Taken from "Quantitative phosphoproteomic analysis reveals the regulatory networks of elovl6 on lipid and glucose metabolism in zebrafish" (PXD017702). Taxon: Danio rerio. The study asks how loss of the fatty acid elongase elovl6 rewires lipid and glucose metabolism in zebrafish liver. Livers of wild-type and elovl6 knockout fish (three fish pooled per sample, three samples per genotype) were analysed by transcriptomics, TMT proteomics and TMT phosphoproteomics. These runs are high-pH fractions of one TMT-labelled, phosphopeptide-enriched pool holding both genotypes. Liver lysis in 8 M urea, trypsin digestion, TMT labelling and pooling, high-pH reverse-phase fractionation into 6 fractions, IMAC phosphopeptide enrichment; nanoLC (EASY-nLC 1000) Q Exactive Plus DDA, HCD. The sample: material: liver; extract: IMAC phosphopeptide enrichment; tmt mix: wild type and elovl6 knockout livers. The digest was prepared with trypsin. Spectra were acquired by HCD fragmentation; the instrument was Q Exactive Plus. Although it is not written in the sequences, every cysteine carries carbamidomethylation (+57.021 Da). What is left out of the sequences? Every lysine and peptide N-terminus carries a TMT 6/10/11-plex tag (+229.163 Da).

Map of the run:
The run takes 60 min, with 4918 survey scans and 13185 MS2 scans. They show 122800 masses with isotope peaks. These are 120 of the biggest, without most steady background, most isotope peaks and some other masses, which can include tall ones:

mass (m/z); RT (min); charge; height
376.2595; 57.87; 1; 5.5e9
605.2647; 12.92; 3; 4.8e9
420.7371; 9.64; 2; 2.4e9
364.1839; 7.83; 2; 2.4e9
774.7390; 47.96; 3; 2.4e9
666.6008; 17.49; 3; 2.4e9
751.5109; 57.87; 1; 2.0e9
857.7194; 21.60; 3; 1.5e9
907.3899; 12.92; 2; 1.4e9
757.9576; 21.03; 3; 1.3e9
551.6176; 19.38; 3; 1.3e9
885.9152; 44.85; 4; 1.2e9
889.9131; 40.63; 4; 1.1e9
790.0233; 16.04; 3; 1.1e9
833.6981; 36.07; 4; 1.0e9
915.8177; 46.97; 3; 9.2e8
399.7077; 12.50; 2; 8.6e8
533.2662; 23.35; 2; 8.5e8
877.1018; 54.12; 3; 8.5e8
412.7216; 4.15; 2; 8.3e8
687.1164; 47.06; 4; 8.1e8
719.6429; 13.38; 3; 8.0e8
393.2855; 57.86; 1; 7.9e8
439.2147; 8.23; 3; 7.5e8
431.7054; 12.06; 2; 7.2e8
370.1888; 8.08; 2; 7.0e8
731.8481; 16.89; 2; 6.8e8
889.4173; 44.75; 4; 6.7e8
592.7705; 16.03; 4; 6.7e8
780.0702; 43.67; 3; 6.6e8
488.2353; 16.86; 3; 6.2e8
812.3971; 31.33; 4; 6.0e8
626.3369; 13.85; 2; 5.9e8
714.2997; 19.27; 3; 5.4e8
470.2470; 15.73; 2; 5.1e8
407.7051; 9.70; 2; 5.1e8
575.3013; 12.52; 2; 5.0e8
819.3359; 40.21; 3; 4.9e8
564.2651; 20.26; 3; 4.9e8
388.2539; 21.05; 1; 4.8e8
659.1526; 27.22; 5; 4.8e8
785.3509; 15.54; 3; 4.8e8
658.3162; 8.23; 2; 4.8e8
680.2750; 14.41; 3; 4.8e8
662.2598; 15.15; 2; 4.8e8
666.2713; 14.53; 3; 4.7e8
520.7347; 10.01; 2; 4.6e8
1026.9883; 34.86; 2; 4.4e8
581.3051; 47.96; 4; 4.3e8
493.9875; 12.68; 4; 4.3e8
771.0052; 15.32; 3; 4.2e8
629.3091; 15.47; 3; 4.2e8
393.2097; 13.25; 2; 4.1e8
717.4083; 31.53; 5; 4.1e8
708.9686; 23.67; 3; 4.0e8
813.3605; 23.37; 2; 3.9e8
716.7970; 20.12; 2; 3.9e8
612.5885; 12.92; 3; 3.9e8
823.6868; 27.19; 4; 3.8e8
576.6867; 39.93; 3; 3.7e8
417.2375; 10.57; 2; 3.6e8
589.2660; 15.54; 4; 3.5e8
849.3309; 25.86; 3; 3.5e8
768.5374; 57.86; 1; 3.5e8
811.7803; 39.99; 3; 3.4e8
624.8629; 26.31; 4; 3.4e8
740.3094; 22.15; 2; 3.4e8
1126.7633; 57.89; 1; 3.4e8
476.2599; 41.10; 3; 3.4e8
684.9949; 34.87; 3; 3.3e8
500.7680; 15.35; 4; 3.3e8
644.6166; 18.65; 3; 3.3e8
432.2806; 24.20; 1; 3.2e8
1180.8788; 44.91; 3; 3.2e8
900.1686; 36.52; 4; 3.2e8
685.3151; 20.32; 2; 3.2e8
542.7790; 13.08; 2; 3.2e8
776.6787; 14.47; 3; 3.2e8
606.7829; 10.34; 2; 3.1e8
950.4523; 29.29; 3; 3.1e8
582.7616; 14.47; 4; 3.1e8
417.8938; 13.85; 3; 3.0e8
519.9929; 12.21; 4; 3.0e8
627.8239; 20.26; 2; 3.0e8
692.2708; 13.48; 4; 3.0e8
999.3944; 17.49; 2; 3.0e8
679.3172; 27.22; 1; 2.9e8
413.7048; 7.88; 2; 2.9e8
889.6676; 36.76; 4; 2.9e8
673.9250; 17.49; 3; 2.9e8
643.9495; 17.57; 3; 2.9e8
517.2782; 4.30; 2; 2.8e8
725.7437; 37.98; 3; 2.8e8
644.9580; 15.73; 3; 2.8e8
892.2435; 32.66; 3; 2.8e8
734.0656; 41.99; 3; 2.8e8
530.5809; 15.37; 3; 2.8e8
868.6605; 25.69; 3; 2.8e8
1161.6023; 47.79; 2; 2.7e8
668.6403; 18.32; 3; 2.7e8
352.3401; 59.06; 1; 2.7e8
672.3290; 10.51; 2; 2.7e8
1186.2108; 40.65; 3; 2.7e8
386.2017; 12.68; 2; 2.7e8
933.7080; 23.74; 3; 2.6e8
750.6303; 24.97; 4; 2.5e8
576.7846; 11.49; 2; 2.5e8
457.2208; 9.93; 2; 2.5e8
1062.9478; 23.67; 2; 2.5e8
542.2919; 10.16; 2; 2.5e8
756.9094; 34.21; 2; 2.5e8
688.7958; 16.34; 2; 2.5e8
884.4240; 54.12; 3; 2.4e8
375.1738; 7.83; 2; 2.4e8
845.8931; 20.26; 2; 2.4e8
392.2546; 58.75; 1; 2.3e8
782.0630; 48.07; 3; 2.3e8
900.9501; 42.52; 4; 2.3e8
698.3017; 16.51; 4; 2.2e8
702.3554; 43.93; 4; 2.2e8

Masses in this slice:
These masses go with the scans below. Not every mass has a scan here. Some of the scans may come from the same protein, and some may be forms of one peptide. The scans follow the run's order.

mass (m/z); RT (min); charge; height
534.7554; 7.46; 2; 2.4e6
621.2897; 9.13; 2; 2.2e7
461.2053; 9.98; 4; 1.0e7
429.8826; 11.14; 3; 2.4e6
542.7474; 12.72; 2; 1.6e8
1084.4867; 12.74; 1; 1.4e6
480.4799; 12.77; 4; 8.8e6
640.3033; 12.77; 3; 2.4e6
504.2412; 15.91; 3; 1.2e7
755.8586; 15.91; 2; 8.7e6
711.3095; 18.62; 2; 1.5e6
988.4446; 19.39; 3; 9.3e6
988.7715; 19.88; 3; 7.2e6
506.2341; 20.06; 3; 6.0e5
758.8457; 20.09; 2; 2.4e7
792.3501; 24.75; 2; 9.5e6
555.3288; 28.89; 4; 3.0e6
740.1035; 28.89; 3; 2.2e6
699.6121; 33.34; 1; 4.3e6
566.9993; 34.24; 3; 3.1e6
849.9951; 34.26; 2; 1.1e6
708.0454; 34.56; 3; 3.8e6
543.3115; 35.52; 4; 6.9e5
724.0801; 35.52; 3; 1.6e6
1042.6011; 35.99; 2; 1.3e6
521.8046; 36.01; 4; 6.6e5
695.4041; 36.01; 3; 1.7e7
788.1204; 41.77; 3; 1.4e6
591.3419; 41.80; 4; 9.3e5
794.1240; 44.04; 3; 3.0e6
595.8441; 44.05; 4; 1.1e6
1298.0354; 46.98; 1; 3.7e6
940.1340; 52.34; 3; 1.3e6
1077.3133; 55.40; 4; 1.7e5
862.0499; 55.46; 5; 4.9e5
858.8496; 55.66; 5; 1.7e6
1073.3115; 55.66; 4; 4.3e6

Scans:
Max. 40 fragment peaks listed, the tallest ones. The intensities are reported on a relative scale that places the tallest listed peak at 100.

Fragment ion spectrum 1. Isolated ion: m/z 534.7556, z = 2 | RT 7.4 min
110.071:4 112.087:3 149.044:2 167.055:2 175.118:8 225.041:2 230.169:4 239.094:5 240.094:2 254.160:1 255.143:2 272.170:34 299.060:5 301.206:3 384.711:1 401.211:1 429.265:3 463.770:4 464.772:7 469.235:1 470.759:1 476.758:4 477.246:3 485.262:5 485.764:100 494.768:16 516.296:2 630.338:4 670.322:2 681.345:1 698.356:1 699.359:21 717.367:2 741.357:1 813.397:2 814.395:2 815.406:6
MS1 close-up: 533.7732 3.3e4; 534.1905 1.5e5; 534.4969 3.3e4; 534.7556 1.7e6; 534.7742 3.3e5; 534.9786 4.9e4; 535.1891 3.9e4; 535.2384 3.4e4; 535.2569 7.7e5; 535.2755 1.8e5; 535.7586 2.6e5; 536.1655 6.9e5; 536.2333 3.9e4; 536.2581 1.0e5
Explained peaks: 175.118 is y1 | 272.170 is y2 | 301.206 is b1 | 429.265 is b2 | 516.296 is b3 | 630.338 is b4 | 254.160 is y2-H2O | 255.143 is y2-NH3 | 670.322 is y6-H3PO4 | 699.359 is b5-H3PO4 | 485.764 is p-H3PO4++ | 112.087 is Imm-R-NH3 | 230.169 is tag ion
Assignment: AQSNS(+79.97)PR
Conf.: 99%

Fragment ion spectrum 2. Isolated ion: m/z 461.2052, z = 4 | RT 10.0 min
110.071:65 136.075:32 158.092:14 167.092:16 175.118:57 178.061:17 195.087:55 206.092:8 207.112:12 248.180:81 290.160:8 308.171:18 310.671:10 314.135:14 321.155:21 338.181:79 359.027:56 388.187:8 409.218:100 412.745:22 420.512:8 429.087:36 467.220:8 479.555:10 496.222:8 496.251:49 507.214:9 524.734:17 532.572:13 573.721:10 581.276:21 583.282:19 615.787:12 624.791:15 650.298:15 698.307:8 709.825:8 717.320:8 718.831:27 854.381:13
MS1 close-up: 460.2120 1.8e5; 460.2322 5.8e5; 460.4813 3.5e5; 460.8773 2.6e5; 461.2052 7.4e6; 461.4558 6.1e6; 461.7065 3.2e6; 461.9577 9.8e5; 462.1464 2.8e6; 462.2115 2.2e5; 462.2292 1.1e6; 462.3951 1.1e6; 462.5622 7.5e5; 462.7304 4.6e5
Explained peaks: 175.118 is y1 | 338.181 is y2 | 409.218 is y3 | 496.251 is y4 | 583.282 is y5 | 698.307 is y6 | 420.512 is b9+++ | 158.092 is y1-NH3 | 321.155 is y2-NH3 | 581.276 is b9-H3PO4++ | 624.791 is b10-H3PO4++ | 167.092 is int(GH-CO) | 195.087 is int(GH) | 110.071 is Imm-H | 136.075 is Imm-Y
Assignment: IGHHS(+79.97)TSDDSSAYR
Conf.: 50%
Runners-up: IGHHSTS(+79.97)DDSSAYR (30%); IGHHST(+79.97)SDDSSAYR (10%)
Positional isomers that this scan does not fully resolve.

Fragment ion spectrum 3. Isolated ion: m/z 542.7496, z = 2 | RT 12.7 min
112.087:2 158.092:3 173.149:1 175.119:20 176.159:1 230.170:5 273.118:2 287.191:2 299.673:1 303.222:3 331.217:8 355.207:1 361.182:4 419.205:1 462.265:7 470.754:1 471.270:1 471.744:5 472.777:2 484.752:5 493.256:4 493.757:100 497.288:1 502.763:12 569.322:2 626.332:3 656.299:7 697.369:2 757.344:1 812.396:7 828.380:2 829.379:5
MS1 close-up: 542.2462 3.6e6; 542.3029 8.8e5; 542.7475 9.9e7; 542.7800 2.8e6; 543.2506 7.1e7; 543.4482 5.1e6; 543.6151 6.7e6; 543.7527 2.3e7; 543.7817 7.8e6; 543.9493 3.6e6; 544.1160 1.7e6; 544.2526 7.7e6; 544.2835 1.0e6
Explained peaks: 175.119 is y1 | 361.182 is y3 | 331.217 is b1 | 158.092 is y1-NH3 | 273.118 is y2-NH3 | 656.299 is y6-H3PO4 | 497.288 is b3-H3PO4 | 626.332 is b4-H3PO4 | 697.369 is b5-H3PO4 | 812.396 is b6-H3PO4 | 303.222 is a1 | 493.757 is p-H3PO4++ | 112.087 is Imm-R-NH3 | 230.170 is tag ion
Assignment: TPS(+79.97)EADR
Conf.: 85%
Runners-up: other (15%)

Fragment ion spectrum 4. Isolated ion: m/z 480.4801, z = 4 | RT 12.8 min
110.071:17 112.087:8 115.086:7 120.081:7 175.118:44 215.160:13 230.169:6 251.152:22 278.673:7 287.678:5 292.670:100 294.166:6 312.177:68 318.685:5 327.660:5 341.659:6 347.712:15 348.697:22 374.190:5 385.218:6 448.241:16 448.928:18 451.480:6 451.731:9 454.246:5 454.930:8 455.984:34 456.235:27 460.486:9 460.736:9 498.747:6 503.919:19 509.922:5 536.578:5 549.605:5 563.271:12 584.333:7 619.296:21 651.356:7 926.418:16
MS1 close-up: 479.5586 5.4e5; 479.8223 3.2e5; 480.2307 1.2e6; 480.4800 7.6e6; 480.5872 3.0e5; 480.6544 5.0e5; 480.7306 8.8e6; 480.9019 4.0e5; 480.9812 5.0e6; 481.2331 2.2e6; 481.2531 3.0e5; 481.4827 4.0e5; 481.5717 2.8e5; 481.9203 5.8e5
Explained peaks: 175.118 is y1 | 312.177 is y2 | 348.697 is y5++ | 619.296 is y10++ | 251.152 is b2++ | 341.659 is b3++ | 536.578 is b11+++ | 294.166 is y2-H2O | 584.333 is b3-H3PO4 | 292.670 is b3-H3PO4++ | 498.747 is b7-H3PO4++ | 563.271 is b8-H3PO4++ | 455.984 is p-H3PO4++++ | 385.218 is int(LRD) | 110.071 is Imm-H | 112.087 is Imm-R-NH3 | 230.169 is tag ion | 456.235 is p-H3PO4++++ M+1
Assignment: RDT(+79.97)PEEGELRDHR
Conf.: 99%

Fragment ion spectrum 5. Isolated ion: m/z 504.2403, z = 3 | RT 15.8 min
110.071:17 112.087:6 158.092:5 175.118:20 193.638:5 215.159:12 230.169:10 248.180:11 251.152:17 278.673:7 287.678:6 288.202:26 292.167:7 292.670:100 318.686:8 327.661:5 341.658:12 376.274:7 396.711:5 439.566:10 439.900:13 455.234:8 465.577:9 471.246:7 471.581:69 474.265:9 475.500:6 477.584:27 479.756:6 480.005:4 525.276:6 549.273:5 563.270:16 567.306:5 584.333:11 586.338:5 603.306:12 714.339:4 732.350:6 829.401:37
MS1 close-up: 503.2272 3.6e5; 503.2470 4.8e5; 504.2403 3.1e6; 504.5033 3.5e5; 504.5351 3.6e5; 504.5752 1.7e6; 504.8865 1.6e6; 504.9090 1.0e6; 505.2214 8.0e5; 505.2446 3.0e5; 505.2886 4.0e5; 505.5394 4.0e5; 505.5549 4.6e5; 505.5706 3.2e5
Compared with scan 4, the neutral mass is about 408.19 Da lighter. Shared peaks include scan 4's b2++, b3++ and y1.
Explained peaks: 175.118 is y1 | 288.202 is y2 | 474.265 is y4 | 603.306 is y5 | 732.350 is y6 | 829.401 is y7 | 193.638 is b1++ | 251.152 is b2++ | 341.658 is b3++ | 158.092 is y1-NH3 | 714.339 is y6-H2O | 584.333 is b3-H3PO4 | 292.670 is b3-H3PO4++ | 563.270 is b8-H3PO4++ | 471.581 is p-H3PO4+++ | 112.087 is Imm-R-NH3 | 230.169 is tag ion
Assignment: RDT(+79.97)PEEGELR
Conf.: 99%

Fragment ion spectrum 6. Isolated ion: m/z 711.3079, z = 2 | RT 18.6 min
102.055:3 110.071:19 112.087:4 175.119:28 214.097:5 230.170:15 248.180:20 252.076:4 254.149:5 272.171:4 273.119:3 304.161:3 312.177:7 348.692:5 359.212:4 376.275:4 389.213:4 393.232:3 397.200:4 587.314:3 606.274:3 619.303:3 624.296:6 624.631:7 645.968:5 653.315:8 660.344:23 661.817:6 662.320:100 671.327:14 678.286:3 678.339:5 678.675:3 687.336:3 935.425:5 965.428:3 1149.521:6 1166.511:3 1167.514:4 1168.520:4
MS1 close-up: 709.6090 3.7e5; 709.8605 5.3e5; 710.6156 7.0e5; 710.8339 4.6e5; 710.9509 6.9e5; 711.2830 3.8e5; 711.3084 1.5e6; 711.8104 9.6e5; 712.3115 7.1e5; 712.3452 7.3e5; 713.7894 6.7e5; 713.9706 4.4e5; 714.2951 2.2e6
Explained peaks: 175.119 is y1 | 389.213 is y3 | 619.303 is y5 | 359.212 is b1 | 273.119 is y2-NH3 | 965.428 is y9-H3PO4 | 935.425 is b7-H3PO4 | 1149.521 is b9-H3PO4 | 662.320 is p-H3PO4++ | 102.055 is Imm-E | 112.087 is Imm-R-NH3 | 230.170 is tag ion
Assignment: EGYGS(+79.97)TEVDR
Conf.: 45%
Runners-up: other (55%)

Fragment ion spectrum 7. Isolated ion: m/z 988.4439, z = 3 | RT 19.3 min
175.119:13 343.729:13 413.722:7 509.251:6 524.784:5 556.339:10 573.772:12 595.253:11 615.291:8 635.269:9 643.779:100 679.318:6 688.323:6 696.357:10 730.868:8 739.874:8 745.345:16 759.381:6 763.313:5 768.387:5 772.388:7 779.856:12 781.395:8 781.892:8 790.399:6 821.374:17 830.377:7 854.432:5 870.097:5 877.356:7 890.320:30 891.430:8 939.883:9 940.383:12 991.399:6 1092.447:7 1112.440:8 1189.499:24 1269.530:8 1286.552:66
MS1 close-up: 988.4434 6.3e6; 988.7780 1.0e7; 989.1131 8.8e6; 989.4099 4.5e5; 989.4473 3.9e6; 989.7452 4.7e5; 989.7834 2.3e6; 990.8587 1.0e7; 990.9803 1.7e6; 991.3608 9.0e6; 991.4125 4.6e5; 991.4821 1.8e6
Explained peaks: 175.119 is y1 | 763.313 is y6 | 877.356 is y7 | 991.399 is y8 | 1092.447 is y9 | 1189.499 is y10 | 595.253 is y10++ | 1286.552 is y11 | 643.779 is y11++ | 854.432 is b5 | 509.251 is b6++ | 573.772 is b7++ | 688.323 is b9++ | 745.345 is b10++ | 1269.530 is y11-NH3 | 635.269 is y11-NH3++ | 556.339 is b3-H3PO4 | 524.784 is b7-H3PO4++ | 615.291 is b8-H2O++ | 679.318 is b9-H2O++ | 696.357 is b10-H3PO4++ | 739.874 is b11-H3PO4++ | 779.856 is b11-H2O++ | 790.399 is b12-H3PO4++ | 830.377 is b12-H2O++
Assignment: RTS(+79.97)TVYETQNSTPPTNNNCAQDR
Conf.: 70%
Runners-up: RT(+79.97)STVYETQNSTPPTNNNCAQDR (20%); RTST(+79.97)VYETQNSTPPTNNNCAQDR (10%)
Positional isomers that this scan does not fully resolve.

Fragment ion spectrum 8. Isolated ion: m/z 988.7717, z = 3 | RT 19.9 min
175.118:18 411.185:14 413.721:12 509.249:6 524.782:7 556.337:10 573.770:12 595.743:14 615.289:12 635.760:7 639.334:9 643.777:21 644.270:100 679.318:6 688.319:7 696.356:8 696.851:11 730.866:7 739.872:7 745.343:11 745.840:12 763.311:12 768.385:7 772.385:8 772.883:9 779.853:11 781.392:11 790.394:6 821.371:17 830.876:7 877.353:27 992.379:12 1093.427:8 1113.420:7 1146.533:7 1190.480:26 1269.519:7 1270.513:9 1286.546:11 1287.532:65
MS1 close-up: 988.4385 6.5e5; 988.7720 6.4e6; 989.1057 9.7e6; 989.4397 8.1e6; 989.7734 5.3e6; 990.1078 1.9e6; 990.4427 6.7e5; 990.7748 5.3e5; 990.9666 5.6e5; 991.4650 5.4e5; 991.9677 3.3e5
Explained peaks: 175.118 is y1 | 763.311 is y6 | 877.353 is y7 | 992.379 is y8 | 1093.427 is y9 | 1190.480 is y10 | 595.743 is y10++ | 1287.532 is y11 | 644.270 is y11++ | 509.249 is b6++ | 1146.533 is b7 | 573.770 is b7++ | 688.319 is b9++ | 745.343 is b10++ | 1269.519 is y11-H2O | 1270.513 is y11-NH3 | 635.760 is y11-NH3++ | 556.337 is b3-H3PO4 | 524.782 is b7-H3PO4++ | 615.289 is b8-H2O++ | 639.334 is b9-H3PO4++ | 679.318 is b9-H2O++ | 696.356 is b10-H3PO4++ | 739.872 is b11-H3PO4++ | 779.853 is b11-H2O++ | 790.394 is b12-H3PO4++ | 830.876 is b12-NH3++ | 411.185 is int(PPTN(+0.98)) | 745.840 is b10++ M+1
Assignment: RT(+79.97)STVYETQNSTPPTN(+0.98)NNCAQDR
Conf.: 85%
Runners-up: RT(+79.97)STVYETQNSTPPTNN(+0.98)NCAQDR (5%)

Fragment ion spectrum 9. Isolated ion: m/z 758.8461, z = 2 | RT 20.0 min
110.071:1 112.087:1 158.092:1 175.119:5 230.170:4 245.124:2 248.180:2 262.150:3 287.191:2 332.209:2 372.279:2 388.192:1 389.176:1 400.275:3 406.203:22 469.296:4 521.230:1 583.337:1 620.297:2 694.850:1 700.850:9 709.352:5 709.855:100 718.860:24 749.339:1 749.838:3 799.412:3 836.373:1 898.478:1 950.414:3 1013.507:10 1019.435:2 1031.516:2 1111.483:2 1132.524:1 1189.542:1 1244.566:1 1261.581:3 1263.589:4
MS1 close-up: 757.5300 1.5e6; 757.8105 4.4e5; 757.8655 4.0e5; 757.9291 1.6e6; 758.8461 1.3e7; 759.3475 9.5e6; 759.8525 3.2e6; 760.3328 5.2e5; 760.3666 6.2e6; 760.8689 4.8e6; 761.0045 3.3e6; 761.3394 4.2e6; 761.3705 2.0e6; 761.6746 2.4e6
Explained peaks: 175.119 is y1 | 262.150 is y2 | 406.203 is y4 | 521.230 is y5 | 620.297 is y6 | 749.339 is y7 | 836.373 is y8 | 950.414 is y9 | 287.191 is b1 | 400.275 is b2 | 1111.483 is b8 | 158.092 is y1-NH3 | 245.124 is y2-NH3 | 388.192 is y4-H2O | 389.176 is y4-NH3 | 1019.435 is y10-H3PO4 | 1132.524 is y11-H3PO4 | 469.296 is b3-H3PO4 | 583.337 is b4-H3PO4 | 799.412 is b6-H3PO4 | 898.478 is b7-H3PO4 | 1013.507 is b8-H3PO4 | 372.279 is a2 | 709.855 is p-H3PO4++ | 749.838 is p-H2O++ | 112.087 is Imm-R-NH3 | 230.170 is tag ion
Assignment: GLS(+79.97)NSEVDGSSR
Conf.: 99%

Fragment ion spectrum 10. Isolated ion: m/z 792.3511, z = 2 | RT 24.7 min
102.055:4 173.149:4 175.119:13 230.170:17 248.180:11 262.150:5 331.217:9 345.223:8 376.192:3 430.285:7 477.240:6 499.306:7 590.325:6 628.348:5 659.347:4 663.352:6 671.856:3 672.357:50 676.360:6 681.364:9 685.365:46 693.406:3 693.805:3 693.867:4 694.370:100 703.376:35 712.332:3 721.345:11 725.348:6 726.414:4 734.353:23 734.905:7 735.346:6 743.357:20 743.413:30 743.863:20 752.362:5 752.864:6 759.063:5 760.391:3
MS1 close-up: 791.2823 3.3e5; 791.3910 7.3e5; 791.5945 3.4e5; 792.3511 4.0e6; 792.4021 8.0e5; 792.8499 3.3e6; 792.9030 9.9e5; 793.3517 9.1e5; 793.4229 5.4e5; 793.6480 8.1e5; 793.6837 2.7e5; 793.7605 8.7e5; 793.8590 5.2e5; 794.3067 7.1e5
Explained peaks: 175.119 is y1 | 262.150 is y2 | 376.192 is y3 | 477.240 is y4 | 590.325 is y5 | 331.217 is b1 | 430.285 is b2 | 659.347 is y6-H3PO4 | 760.391 is y7-H3PO4 | 499.306 is b3-H3PO4 | 628.348 is b4-H3PO4 | 743.357 is p-H3PO4++ | 102.055 is Imm-E | 230.170 is tag ion | 743.863 is p-H3PO4++ M+1
Assignment: TVS(+79.97)ETS(+79.97)LTNSR
Conf.: 90%
Runners-up: TVS(+79.97)ET(+79.97)SLTNSR (10%)
Positional isomers that this scan does not fully resolve.

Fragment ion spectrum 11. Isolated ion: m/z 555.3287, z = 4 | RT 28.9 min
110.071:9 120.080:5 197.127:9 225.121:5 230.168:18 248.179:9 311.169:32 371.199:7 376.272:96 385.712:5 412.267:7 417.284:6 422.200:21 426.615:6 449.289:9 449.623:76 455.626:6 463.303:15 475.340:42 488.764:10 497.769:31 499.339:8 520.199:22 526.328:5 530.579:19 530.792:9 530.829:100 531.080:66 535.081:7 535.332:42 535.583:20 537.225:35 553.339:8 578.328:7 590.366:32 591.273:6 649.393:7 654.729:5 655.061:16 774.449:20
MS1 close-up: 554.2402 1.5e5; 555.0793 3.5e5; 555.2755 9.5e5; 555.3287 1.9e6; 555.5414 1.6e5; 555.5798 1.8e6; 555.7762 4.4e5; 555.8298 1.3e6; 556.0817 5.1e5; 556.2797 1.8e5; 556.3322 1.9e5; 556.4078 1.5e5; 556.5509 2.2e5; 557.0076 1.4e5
Explained peaks: 376.272 is y1 | 463.303 is y2 | 578.328 is y3 | 774.449 is y5 | 499.339 is b3 | 412.267 is b6++ | 426.615 is b8+++ | 649.393 is y8-H3PO4++ | 530.829 is p-H3PO4++++ | 230.168 is tag ion | 531.080 is p-H3PO4++++ M+1
Assignment: VGLPARPKS(+79.97)PVDSK
Conf.: 99%

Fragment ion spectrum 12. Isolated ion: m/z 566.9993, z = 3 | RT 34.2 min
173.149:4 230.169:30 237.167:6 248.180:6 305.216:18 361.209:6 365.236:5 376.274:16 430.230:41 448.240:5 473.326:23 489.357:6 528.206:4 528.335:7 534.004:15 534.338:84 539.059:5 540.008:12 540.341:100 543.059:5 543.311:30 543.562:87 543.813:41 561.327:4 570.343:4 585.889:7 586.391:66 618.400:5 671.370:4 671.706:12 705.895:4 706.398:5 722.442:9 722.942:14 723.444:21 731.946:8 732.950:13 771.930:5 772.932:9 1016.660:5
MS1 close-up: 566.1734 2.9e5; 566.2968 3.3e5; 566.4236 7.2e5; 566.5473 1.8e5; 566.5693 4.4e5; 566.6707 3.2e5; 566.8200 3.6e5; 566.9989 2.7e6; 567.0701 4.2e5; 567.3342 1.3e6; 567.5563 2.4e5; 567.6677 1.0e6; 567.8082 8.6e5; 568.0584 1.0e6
Explained peaks: 376.274 is y1 | 489.357 is y2 | 618.400 is y3 | 586.391 is y6++ | 361.209 is b1 | 528.206 is b2 | 430.230 is b2-H3PO4 | 534.338 is p-H3PO4+++ | 230.169 is tag ion
Assignment: MS(+79.97)PKVELK
Conf.: 99%

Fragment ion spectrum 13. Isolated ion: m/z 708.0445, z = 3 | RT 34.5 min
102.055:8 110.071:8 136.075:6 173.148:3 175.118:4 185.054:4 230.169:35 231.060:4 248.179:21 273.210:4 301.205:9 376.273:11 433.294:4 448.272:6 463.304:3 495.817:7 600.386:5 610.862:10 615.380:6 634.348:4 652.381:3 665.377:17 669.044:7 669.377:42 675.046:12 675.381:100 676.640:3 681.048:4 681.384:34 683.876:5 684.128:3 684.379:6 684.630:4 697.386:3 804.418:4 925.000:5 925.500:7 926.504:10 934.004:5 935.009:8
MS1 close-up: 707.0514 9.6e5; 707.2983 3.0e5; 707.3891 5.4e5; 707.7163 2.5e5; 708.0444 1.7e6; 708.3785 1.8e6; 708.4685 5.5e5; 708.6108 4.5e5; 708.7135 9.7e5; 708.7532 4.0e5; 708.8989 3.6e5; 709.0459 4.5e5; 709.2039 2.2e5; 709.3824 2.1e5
Explained peaks: 376.273 is y1 | 495.817 is y4++ | 610.862 is y6++ | 301.205 is b1 | 448.272 is b2 | 634.348 is b3 | 652.381 is y7-H3PO4++ | 804.418 is b5-H3PO4 | 273.210 is a1 | 675.381 is p-H3PO4+++ | 102.055 is Imm-E | 230.169 is tag ion
Assignment: AFWST(+79.97)TEKQEK
Conf.: 75%
Runners-up: AFWS(+79.97)TTEKQEK (20%)
Positional isomers that this scan does not fully resolve.

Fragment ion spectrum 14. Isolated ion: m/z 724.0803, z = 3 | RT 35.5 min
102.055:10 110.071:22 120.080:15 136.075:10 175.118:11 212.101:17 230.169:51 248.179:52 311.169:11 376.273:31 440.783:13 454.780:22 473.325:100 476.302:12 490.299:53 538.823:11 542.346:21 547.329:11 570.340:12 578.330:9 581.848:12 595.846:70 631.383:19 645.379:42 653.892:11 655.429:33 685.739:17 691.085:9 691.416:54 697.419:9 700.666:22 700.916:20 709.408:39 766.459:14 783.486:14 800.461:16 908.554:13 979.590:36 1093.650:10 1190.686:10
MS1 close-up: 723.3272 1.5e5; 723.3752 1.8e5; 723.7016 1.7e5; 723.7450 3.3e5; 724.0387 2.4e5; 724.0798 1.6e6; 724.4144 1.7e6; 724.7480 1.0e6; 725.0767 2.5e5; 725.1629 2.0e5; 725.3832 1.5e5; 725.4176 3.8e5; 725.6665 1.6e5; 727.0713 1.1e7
Explained peaks: 376.273 is y1 | 473.325 is y2 | 908.554 is b4 | 454.780 is b4++ | 979.590 is b5 | 490.299 is b5++ | 538.823 is b6++ | 1190.686 is b7 | 595.846 is b7++ | 645.379 is b8++ | 709.408 is b9++ | 542.346 is y3-H3PO4 | 655.429 is y4-H3PO4 | 783.486 is y5-H3PO4 | 1093.650 is y8-H3PO4 | 547.329 is y8-H3PO4++ | 800.461 is b11-H3PO4++ | 691.416 is p-H3PO4+++ | 212.101 is int(PN) | 311.169 is int(PNV) | 120.080 is Imm-F | 230.169 is tag ion
Assignment: KSSFAPNVQIS(+79.97)PK
Conf.: 99%

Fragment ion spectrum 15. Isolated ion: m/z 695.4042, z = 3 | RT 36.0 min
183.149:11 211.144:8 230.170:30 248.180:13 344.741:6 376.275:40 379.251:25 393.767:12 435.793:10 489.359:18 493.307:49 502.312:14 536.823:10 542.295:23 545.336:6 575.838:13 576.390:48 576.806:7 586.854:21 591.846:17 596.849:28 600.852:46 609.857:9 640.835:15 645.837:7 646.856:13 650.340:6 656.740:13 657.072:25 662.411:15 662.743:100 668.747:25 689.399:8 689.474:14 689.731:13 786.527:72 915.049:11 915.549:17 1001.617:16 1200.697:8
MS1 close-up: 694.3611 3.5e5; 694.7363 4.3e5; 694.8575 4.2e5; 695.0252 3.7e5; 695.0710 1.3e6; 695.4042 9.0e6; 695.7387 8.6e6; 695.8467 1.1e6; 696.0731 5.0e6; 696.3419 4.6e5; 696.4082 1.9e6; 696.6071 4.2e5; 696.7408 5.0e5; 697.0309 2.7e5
Explained peaks: 376.275 is y1 | 489.359 is y2 | 576.390 is y3 | 689.474 is y4 | 786.527 is y5 | 393.767 is y5++ | 1001.617 is y7 | 344.741 is b2++ | 542.295 is b5++ | 379.251 is b3-H3PO4++ | 435.793 is b4-H3PO4++ | 493.307 is b5-H3PO4++ | 536.823 is b6-H3PO4++ | 576.806 is b6-H2O++ | 1200.697 is b7-H3PO4 | 600.852 is b7-H3PO4++ | 640.835 is b7-H2O++ | 662.743 is p-H3PO4+++ | 689.399 is p-H2O+++ | 689.731 is p-NH3+++ | 183.149 is int(PL-CO) | 211.144 is int(PL) | 230.170 is tag ion
Assignment: TKS(+79.97)LDSQPLSIK
Conf.: 90%
Runners-up: T(+79.97)KSLDSQPLSIK (10%)
Positional isomers that this scan does not fully resolve.

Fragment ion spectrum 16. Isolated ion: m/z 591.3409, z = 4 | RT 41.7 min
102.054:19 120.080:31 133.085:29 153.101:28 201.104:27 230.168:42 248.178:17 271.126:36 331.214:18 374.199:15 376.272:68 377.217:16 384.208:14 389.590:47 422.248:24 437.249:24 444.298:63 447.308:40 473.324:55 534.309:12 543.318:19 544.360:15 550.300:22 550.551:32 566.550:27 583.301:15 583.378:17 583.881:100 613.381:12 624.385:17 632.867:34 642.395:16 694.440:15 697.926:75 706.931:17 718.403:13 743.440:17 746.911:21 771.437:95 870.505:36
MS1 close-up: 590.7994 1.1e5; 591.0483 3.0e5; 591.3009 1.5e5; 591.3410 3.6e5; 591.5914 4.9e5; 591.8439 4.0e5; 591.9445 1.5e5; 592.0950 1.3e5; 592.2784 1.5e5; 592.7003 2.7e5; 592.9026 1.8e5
Explained peaks: 376.272 is y1 | 473.324 is y2 | 632.867 is y7++ | 422.248 is y7+++ | 746.911 is y9++ | 331.214 is b1 | 444.298 is b2 | 642.395 is b4 | 771.437 is b5 | 870.505 is b6 | 613.381 is y4-H3PO4 | 583.881 is y7-H3PO4++ | 697.926 is y9-H3PO4++ | 624.385 is b4-H2O | 743.440 is a5 | 102.054 is Imm-E | 230.168 is tag ion
Assignment: TIPTEVPMPVKAS(+79.97)PK
Conf.: 99%

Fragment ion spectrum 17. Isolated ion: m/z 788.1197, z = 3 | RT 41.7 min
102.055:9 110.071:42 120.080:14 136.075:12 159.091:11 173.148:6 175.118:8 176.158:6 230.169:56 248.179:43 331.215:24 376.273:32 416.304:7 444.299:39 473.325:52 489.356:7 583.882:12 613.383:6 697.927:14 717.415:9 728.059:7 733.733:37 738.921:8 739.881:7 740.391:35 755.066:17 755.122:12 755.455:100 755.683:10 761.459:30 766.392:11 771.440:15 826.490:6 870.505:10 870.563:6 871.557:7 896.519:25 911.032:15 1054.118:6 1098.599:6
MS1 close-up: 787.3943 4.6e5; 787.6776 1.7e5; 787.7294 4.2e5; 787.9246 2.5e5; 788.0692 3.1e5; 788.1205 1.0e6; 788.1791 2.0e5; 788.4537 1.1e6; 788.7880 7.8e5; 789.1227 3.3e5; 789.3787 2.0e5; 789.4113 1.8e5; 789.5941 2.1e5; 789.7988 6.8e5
The same neutral mass as scan 16, in a different charge state and at about the same time. Shared peaks include scan 16's b1, b2, b5, b6, y1 and y2.
Explained peaks: 376.273 is y1 | 473.325 is y2 | 331.215 is b1 | 444.299 is b2 | 771.440 is b5 | 870.505 is b6 | 1098.599 is b8 | 826.490 is b11++ | 613.383 is y4-H3PO4 | 583.882 is y7-H3PO4++ | 697.927 is y9-H3PO4++ | 911.032 is y13-H3PO4++ | 896.519 is b13-H3PO4++ | 416.304 is a2 | 755.455 is p-H3PO4+++ | 102.055 is Imm-E | 230.169 is tag ion
Assignment: TIPTEVPMPVKAS(+79.97)PK
Conf.: 99%

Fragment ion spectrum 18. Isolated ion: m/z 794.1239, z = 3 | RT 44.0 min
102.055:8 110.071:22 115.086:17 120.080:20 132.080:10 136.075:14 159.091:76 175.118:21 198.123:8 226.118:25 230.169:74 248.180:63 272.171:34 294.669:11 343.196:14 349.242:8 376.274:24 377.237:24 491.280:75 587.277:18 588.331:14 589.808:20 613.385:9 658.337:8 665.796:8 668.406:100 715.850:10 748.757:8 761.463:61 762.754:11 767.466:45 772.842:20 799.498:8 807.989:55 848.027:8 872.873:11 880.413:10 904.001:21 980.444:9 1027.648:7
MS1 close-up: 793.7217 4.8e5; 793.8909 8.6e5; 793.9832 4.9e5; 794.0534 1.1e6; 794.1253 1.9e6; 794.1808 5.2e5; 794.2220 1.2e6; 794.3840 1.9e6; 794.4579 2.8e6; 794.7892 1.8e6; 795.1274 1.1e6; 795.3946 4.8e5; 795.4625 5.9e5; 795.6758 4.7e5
Explained peaks: 175.118 is y1 | 668.406 is y6 | 377.237 is b1 | 491.280 is b2 | 588.331 is b3 | 799.498 is y13-H3PO4++ | 848.027 is y14-H3PO4++ | 807.989 is b11-H3PO4++ | 349.242 is a1 | 761.463 is p-H3PO4+++ | 120.080 is Imm-F | 230.169 is tag ion
Assignment: FNPPPPPVVKT(+79.97)PPVLSR
Conf.: 90%

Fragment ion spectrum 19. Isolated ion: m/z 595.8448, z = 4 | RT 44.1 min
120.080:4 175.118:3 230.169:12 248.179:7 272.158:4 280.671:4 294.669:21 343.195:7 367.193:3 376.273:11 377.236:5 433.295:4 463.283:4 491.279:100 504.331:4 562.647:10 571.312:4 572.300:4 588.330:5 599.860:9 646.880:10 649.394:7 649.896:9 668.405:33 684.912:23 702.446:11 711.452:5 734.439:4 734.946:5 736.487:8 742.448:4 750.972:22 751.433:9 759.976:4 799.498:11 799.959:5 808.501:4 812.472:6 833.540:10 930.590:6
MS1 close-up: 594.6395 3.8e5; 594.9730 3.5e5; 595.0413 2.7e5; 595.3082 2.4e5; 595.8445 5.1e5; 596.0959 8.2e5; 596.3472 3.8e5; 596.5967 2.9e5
Same neutral mass as scan 18, at another charge and at about the same time. The peaks in common include scan 18's b1, b2, b3, y1 and y6.
Explained peaks: 175.118 is y1 | 668.405 is y6 | 751.433 is y11++ | 799.959 is y12++ | 377.236 is b1 | 491.279 is b2 | 588.330 is b3 | 702.446 is y11-H3PO4++ | 750.972 is y12-H3PO4++ | 799.498 is y13-H3PO4++ | 463.283 is a2 | 120.080 is Imm-F | 230.169 is tag ion
Assignment: FNPPPPPVVKT(+79.97)PPVLSR
Conf.: 98%

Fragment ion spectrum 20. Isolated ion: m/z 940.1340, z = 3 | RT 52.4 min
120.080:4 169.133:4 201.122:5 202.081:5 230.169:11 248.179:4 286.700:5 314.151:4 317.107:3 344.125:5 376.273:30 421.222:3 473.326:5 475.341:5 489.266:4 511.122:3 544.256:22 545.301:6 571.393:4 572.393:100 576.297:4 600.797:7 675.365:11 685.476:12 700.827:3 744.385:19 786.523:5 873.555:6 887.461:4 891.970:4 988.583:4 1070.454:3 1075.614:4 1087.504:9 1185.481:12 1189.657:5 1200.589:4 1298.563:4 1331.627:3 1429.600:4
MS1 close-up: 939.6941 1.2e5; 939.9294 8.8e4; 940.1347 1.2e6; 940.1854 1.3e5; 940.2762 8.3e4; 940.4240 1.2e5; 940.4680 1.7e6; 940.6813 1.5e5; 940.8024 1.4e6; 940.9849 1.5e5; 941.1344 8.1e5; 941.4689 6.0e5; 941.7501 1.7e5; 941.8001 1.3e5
Explained peaks: 376.273 is y1 | 475.341 is y2 | 572.393 is y3 | 286.700 is y3++ | 685.476 is y4 | 786.523 is y5 | 873.555 is y6 | 988.583 is y7 | 1075.614 is y8 | 1189.657 is y9 | 489.266 is b2 | 576.297 is b3 | 675.365 is b4 | 1070.454 is b7 | 1185.481 is b8 | 1298.563 is b9 | 1429.600 is b10 | 744.385 is b5-H3PO4 | 1087.504 is b8-H3PO4 | 1200.589 is b9-H3PO4 | 1331.627 is b10-H3PO4 | 201.122 is int(SL) | 202.081 is int(NS) | 317.107 is int(NSD) | 344.125 is int(PMD) | 511.122 is int(S(+79.97)PMD) | 230.169 is tag ion
Assignment: MQSVS(+79.97)PMDIMSLNSDSTLPVK
Conf.: 99%

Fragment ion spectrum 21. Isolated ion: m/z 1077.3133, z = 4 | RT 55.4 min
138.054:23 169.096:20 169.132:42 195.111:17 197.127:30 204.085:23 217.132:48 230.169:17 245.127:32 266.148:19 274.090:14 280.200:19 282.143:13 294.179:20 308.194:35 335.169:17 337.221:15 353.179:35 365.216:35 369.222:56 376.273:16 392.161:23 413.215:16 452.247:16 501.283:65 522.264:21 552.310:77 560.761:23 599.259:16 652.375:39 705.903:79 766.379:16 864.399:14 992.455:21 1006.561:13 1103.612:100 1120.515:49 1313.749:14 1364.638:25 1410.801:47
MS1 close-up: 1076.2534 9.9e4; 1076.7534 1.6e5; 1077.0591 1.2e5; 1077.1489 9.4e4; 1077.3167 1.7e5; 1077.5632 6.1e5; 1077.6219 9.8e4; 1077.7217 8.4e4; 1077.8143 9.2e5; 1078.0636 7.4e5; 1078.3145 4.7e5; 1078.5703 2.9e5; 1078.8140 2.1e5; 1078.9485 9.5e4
Explained peaks: 369.222 is y3 | 652.375 is y6 | 1006.561 is y10 | 1103.612 is y11 | 552.310 is y11++ | 1313.749 is y13 | 1410.801 is y14 | 705.903 is y14++ | 599.259 is b3 | 864.399 is b6 | 992.455 is b7 | 1120.515 is b8 | 1364.638 is b10 | 501.283 is b3-H3PO4 | 169.096 is int(PA) | 169.132 is int(PV-CO) | 195.111 is int(PP) | 197.127 is int(PV) | 217.132 is int(PF-CO) | 245.127 is int(PF) | 266.148 is int(PPA) | 282.143 is int(PPS) | 294.179 is int(PVP) | 308.194 is int(PPI) | 353.179 is int(PPSA) | 365.216 is int(PAPV) | 392.161 is int(PFM(+15.99)) | 413.215 is int(PFPA) | 452.247 is int(PPSAV) | 522.264 is int(PPAQQ) | 230.169 is tag ion
Assignment: TST(+79.97)PPAQQPFPAPVPVPMPPSAPFM(+15.99)PPIPPSAVPSVPPR
Conf.: 35%
Runners-up: TST(+79.97)PPAQQPFPAPVPVPM(+15.99)PPSAPFMPPIPPSAVPSVPPR (30%); TS(+79.97)TPPAQQPFPAPVPVPM(+15.99)PPSAPFMPPIPPSAVPSVPPR (25%)
Positional isomers that this scan does not fully resolve.

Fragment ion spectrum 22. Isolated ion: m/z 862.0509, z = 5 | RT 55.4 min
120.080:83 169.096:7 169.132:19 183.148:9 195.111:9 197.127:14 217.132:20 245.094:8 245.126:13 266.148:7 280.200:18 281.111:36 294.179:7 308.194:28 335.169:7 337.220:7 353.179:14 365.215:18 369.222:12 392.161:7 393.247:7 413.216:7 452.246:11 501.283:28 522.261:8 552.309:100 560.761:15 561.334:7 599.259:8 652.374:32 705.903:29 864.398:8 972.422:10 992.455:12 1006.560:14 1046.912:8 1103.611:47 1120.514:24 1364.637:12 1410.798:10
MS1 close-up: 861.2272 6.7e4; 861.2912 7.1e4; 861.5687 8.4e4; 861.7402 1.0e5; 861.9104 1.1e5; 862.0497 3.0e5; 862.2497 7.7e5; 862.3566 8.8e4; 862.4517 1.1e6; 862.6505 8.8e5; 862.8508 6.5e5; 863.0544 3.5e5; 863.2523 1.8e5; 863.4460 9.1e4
Explained peaks: 369.222 is y3 | 652.374 is y6 | 1006.560 is y10 | 1103.611 is y11 | 552.309 is y11++ | 1410.798 is y14 | 705.903 is y14++ | 599.259 is b3 | 864.398 is b6 | 992.455 is b7 | 1120.514 is b8 | 1364.637 is b10 | 501.283 is b3-H3PO4 | 169.096 is int(PA) | 169.132 is int(PV-CO) | 195.111 is int(PP) | 197.127 is int(PV) | 217.132 is int(PF-CO) | 245.094 is int(M(+15.99)P) | 245.126 is int(PF) | 266.148 is int(PPA) | 294.179 is int(PVP) | 308.194 is int(PPI) | 353.179 is int(PPSA) | 365.215 is int(PAPV) | 392.161 is int(PFM(+15.99)) | 393.247 is int(PVPV) | 413.216 is int(PFPA) | 452.246 is int(PPSAV) | 522.261 is int(PPAQQ) | 561.334 is int(PAPVPV) | 120.080 is Imm-F
Assignment: TST(+79.97)PPAQQPFPAPVPVPMPPSAPFM(+15.99)PPIPPSAVPSVPPR
Conf.: 45%
Runners-up: TS(+79.97)TPPAQQPFPAPVPVPMPPSAPFM(+15.99)PPIPPSAVPSVPPR (40%); other (15%)
Positional isomers that this scan does not fully resolve.

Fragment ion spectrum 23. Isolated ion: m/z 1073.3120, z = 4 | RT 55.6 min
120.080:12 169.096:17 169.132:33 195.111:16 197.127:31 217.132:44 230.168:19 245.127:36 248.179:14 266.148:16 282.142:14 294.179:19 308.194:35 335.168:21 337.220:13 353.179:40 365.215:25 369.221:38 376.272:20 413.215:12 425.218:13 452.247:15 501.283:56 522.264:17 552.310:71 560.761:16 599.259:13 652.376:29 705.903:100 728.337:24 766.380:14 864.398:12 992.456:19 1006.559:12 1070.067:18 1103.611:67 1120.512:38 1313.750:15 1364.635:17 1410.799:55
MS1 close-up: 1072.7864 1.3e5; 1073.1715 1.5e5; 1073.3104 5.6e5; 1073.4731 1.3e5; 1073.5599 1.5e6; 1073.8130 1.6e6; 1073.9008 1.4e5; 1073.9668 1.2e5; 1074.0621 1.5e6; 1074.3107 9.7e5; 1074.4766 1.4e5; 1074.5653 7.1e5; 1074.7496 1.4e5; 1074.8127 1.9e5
Explained peaks: 369.221 is y3 | 652.376 is y6 | 1006.559 is y10 | 1103.611 is y11 | 552.310 is y11++ | 1313.750 is y13 | 1410.799 is y14 | 705.903 is y14++ | 599.259 is b3 | 864.398 is b6 | 992.456 is b7 | 1120.512 is b8 | 1364.635 is b10 | 501.283 is b3-H3PO4 | 169.096 is int(PA) | 169.132 is int(PV-CO) | 195.111 is int(PP) | 197.127 is int(PV) | 217.132 is int(PF-CO) | 245.127 is int(PF) | 266.148 is int(PPA) | 282.142 is int(PPS) | 294.179 is int(PVP) | 308.194 is int(PPI) | 353.179 is int(PPSA) | 365.215 is int(PAPV) | 413.215 is int(PFPA) | 425.218 is int(PVPM) | 452.247 is int(PPSAV) | 522.264 is int(PPAQQ) | 120.080 is Imm-F | 230.168 is tag ion
Assignment: TS(+79.97)TPPAQQPFPAPVPVPMPPSAPFMPPIPPSAVPSVPPR
Conf.: 45%
Runners-up: TST(+79.97)PPAQQPFPAPVPVPMPPSAPFMPPIPPSAVPSVPPR (45%)
Positional isomers that this scan does not fully resolve.

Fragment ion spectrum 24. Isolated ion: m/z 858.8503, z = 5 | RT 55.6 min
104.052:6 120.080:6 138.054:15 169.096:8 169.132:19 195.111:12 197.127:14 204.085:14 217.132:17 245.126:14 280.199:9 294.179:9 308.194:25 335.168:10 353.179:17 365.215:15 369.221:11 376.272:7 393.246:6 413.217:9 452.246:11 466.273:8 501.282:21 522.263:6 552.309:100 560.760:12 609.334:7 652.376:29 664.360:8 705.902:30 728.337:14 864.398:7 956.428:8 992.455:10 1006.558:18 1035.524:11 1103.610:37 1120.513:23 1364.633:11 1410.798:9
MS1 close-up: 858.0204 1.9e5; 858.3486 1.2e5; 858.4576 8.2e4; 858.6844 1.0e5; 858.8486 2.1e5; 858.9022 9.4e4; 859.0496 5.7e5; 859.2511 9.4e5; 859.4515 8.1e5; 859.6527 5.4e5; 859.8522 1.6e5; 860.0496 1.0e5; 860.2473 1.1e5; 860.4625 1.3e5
Explained peaks: 369.221 is y3 | 652.376 is y6 | 1006.558 is y10 | 1103.610 is y11 | 552.309 is y11++ | 1410.798 is y14 | 705.902 is y14++ | 864.398 is b6 | 992.455 is b7 | 1120.513 is b8 | 1364.633 is b10 | 501.282 is b3-H3PO4 | 169.096 is int(PA) | 169.132 is int(PV-CO) | 195.111 is int(PP) | 197.127 is int(PV) | 217.132 is int(PF-CO) | 245.126 is int(PF) | 294.179 is int(PVP) | 308.194 is int(PPI) | 353.179 is int(PPSA) | 365.215 is int(PAPV) | 393.246 is int(PVPV) | 413.217 is int(PFPA) | 452.246 is int(PPSAV) | 522.263 is int(PPAQQ) | 609.334 is int(PFPAPV) | 104.052 is Imm-M | 120.080 is Imm-F
Assignment: TST(+79.97)PPAQQPFPAPVPVPMPPSAPFMPPIPPSAVPSVPPR
Conf.: 55%
Runners-up: TS(+79.97)TPPAQQPFPAPVPVPMPPSAPFMPPIPPSAVPSVPPR (30%)
Positional isomers that this scan does not fully resolve.

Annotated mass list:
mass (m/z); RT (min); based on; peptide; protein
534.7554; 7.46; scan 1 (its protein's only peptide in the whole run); AQSNS(+79.97)PR; tnikb (rests on one peptide)
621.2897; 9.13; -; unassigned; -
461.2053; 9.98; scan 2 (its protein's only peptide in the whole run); IGHHS(+79.97)TSDDSSAYR (site uncertain); bckdha (rests on one peptide)
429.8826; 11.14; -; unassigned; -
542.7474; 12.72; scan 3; TPS(+79.97)EADR; numb
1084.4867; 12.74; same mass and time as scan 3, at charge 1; TPS(+79.97)EADR; numb
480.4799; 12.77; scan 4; RDT(+79.97)PEEGELRDHR; cdk11b
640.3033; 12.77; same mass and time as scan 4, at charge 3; RDT(+79.97)PEEGELRDHR; cdk11b
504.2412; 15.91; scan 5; RDT(+79.97)PEEGELR; cdk11b
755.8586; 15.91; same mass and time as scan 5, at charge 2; RDT(+79.97)PEEGELR; cdk11b
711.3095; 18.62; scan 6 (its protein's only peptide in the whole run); EGYGS(+79.97)TEVDR (only a guess); exoc6b, if the peptide is right (rests on one peptide)
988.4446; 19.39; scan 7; RTS(+79.97)TVYETQNSTPPTNNNCAQDR (site uncertain); fnbp1b
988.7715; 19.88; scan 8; RT(+79.97)STVYETQNSTPPTN(+0.98)NNCAQDR; fnbp1b
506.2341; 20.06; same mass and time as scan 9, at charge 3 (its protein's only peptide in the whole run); GLS(+79.97)NSEVDGSSR; wipf2a (rests on one peptide)
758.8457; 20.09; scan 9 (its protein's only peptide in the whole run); GLS(+79.97)NSEVDGSSR; wipf2a (rests on one peptide)
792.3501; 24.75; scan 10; TVS(+79.97)ETS(+79.97)LTNSR (site uncertain); fnbp1b
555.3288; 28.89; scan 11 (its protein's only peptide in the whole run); VGLPARPKS(+79.97)PVDSK; zzz3 (rests on one peptide)
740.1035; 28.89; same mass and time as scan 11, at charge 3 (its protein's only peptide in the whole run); VGLPARPKS(+79.97)PVDSK; zzz3 (rests on one peptide)
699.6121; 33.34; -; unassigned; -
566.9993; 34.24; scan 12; MS(+79.97)PKVELK; cobl
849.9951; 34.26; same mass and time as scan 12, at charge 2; MS(+79.97)PKVELK; cobl
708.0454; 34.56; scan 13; AFWST(+79.97)TEKQEK (site uncertain); cobl
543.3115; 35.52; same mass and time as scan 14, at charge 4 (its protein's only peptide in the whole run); KSSFAPNVQIS(+79.97)PK; srfbp1 (rests on one peptide)
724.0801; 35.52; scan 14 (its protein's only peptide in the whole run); KSSFAPNVQIS(+79.97)PK; srfbp1 (rests on one peptide)
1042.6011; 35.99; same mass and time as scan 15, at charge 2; TKS(+79.97)LDSQPLSIK (site uncertain); cobl
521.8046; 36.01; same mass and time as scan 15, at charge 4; TKS(+79.97)LDSQPLSIK (site uncertain); cobl
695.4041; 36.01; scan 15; TKS(+79.97)LDSQPLSIK (site uncertain); cobl
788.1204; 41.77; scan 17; TIPTEVPMPVKAS(+79.97)PK; Uncharacterized protein (A0AC58IFG1)
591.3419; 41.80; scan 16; TIPTEVPMPVKAS(+79.97)PK; Uncharacterized protein (A0AC58IFG1)
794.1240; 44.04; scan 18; FNPPPPPVVKT(+79.97)PPVLSR; Uncharacterized protein (A0AC58IFG1)
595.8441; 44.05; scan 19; FNPPPPPVVKT(+79.97)PPVLSR; Uncharacterized protein (A0AC58IFG1)
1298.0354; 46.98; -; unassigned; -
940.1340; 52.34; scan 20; MQSVS(+79.97)PMDIMSLNSDSTLPVK; cobl
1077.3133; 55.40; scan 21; TST(+79.97)PPAQQPFPAPVPVPMPPSAPFM(+15.99)PPIPPSAVPSVPPR (site uncertain); numb
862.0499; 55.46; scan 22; TST(+79.97)PPAQQPFPAPVPVPMPPSAPFM(+15.99)PPIPPSAVPSVPPR (site uncertain); numb
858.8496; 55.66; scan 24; TST(+79.97)PPAQQPFPAPVPVPMPPSAPFMPPIPPSAVPSVPPR (site uncertain); numb
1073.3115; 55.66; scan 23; TS(+79.97)TPPAQQPFPAPVPVPMPPSAPFMPPIPPSAVPSVPPR (site uncertain); numb

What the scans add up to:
- Scans 3, 21, 22, 23 and 24: 2 peptides of Numb (numb, Q1XD15). These scans cover residues 450-456 and 476-514 of its 680 residues.
- Scans 4 and 5: 2 peptides of cyclin-dependent kinase (cdk11b, A0A8M3BC62). These scans cover residues 45-57 of its 807 residues.
- Scans 7, 8 and 10: 2 peptides of Formin-binding protein 1 isoform X1 (fnbp1b, A0AB32T861). These scans cover residues 337-347 and 581-603 of its 718 residues.
- Scans 12, 13, 15 and 20: 4 peptides of Protein cordon-bleu (cobl, E7F568). These scans cover residues 298-305, 554-574, 891-901 and 1073-1084 of its 1343 residues.
- Scans 16, 17, 18 and 19: 2 peptides of Uncharacterized protein (LOC100330243, A0AC58IFG1). These scans cover residues 215-231 and 374-388 of its 897 residues.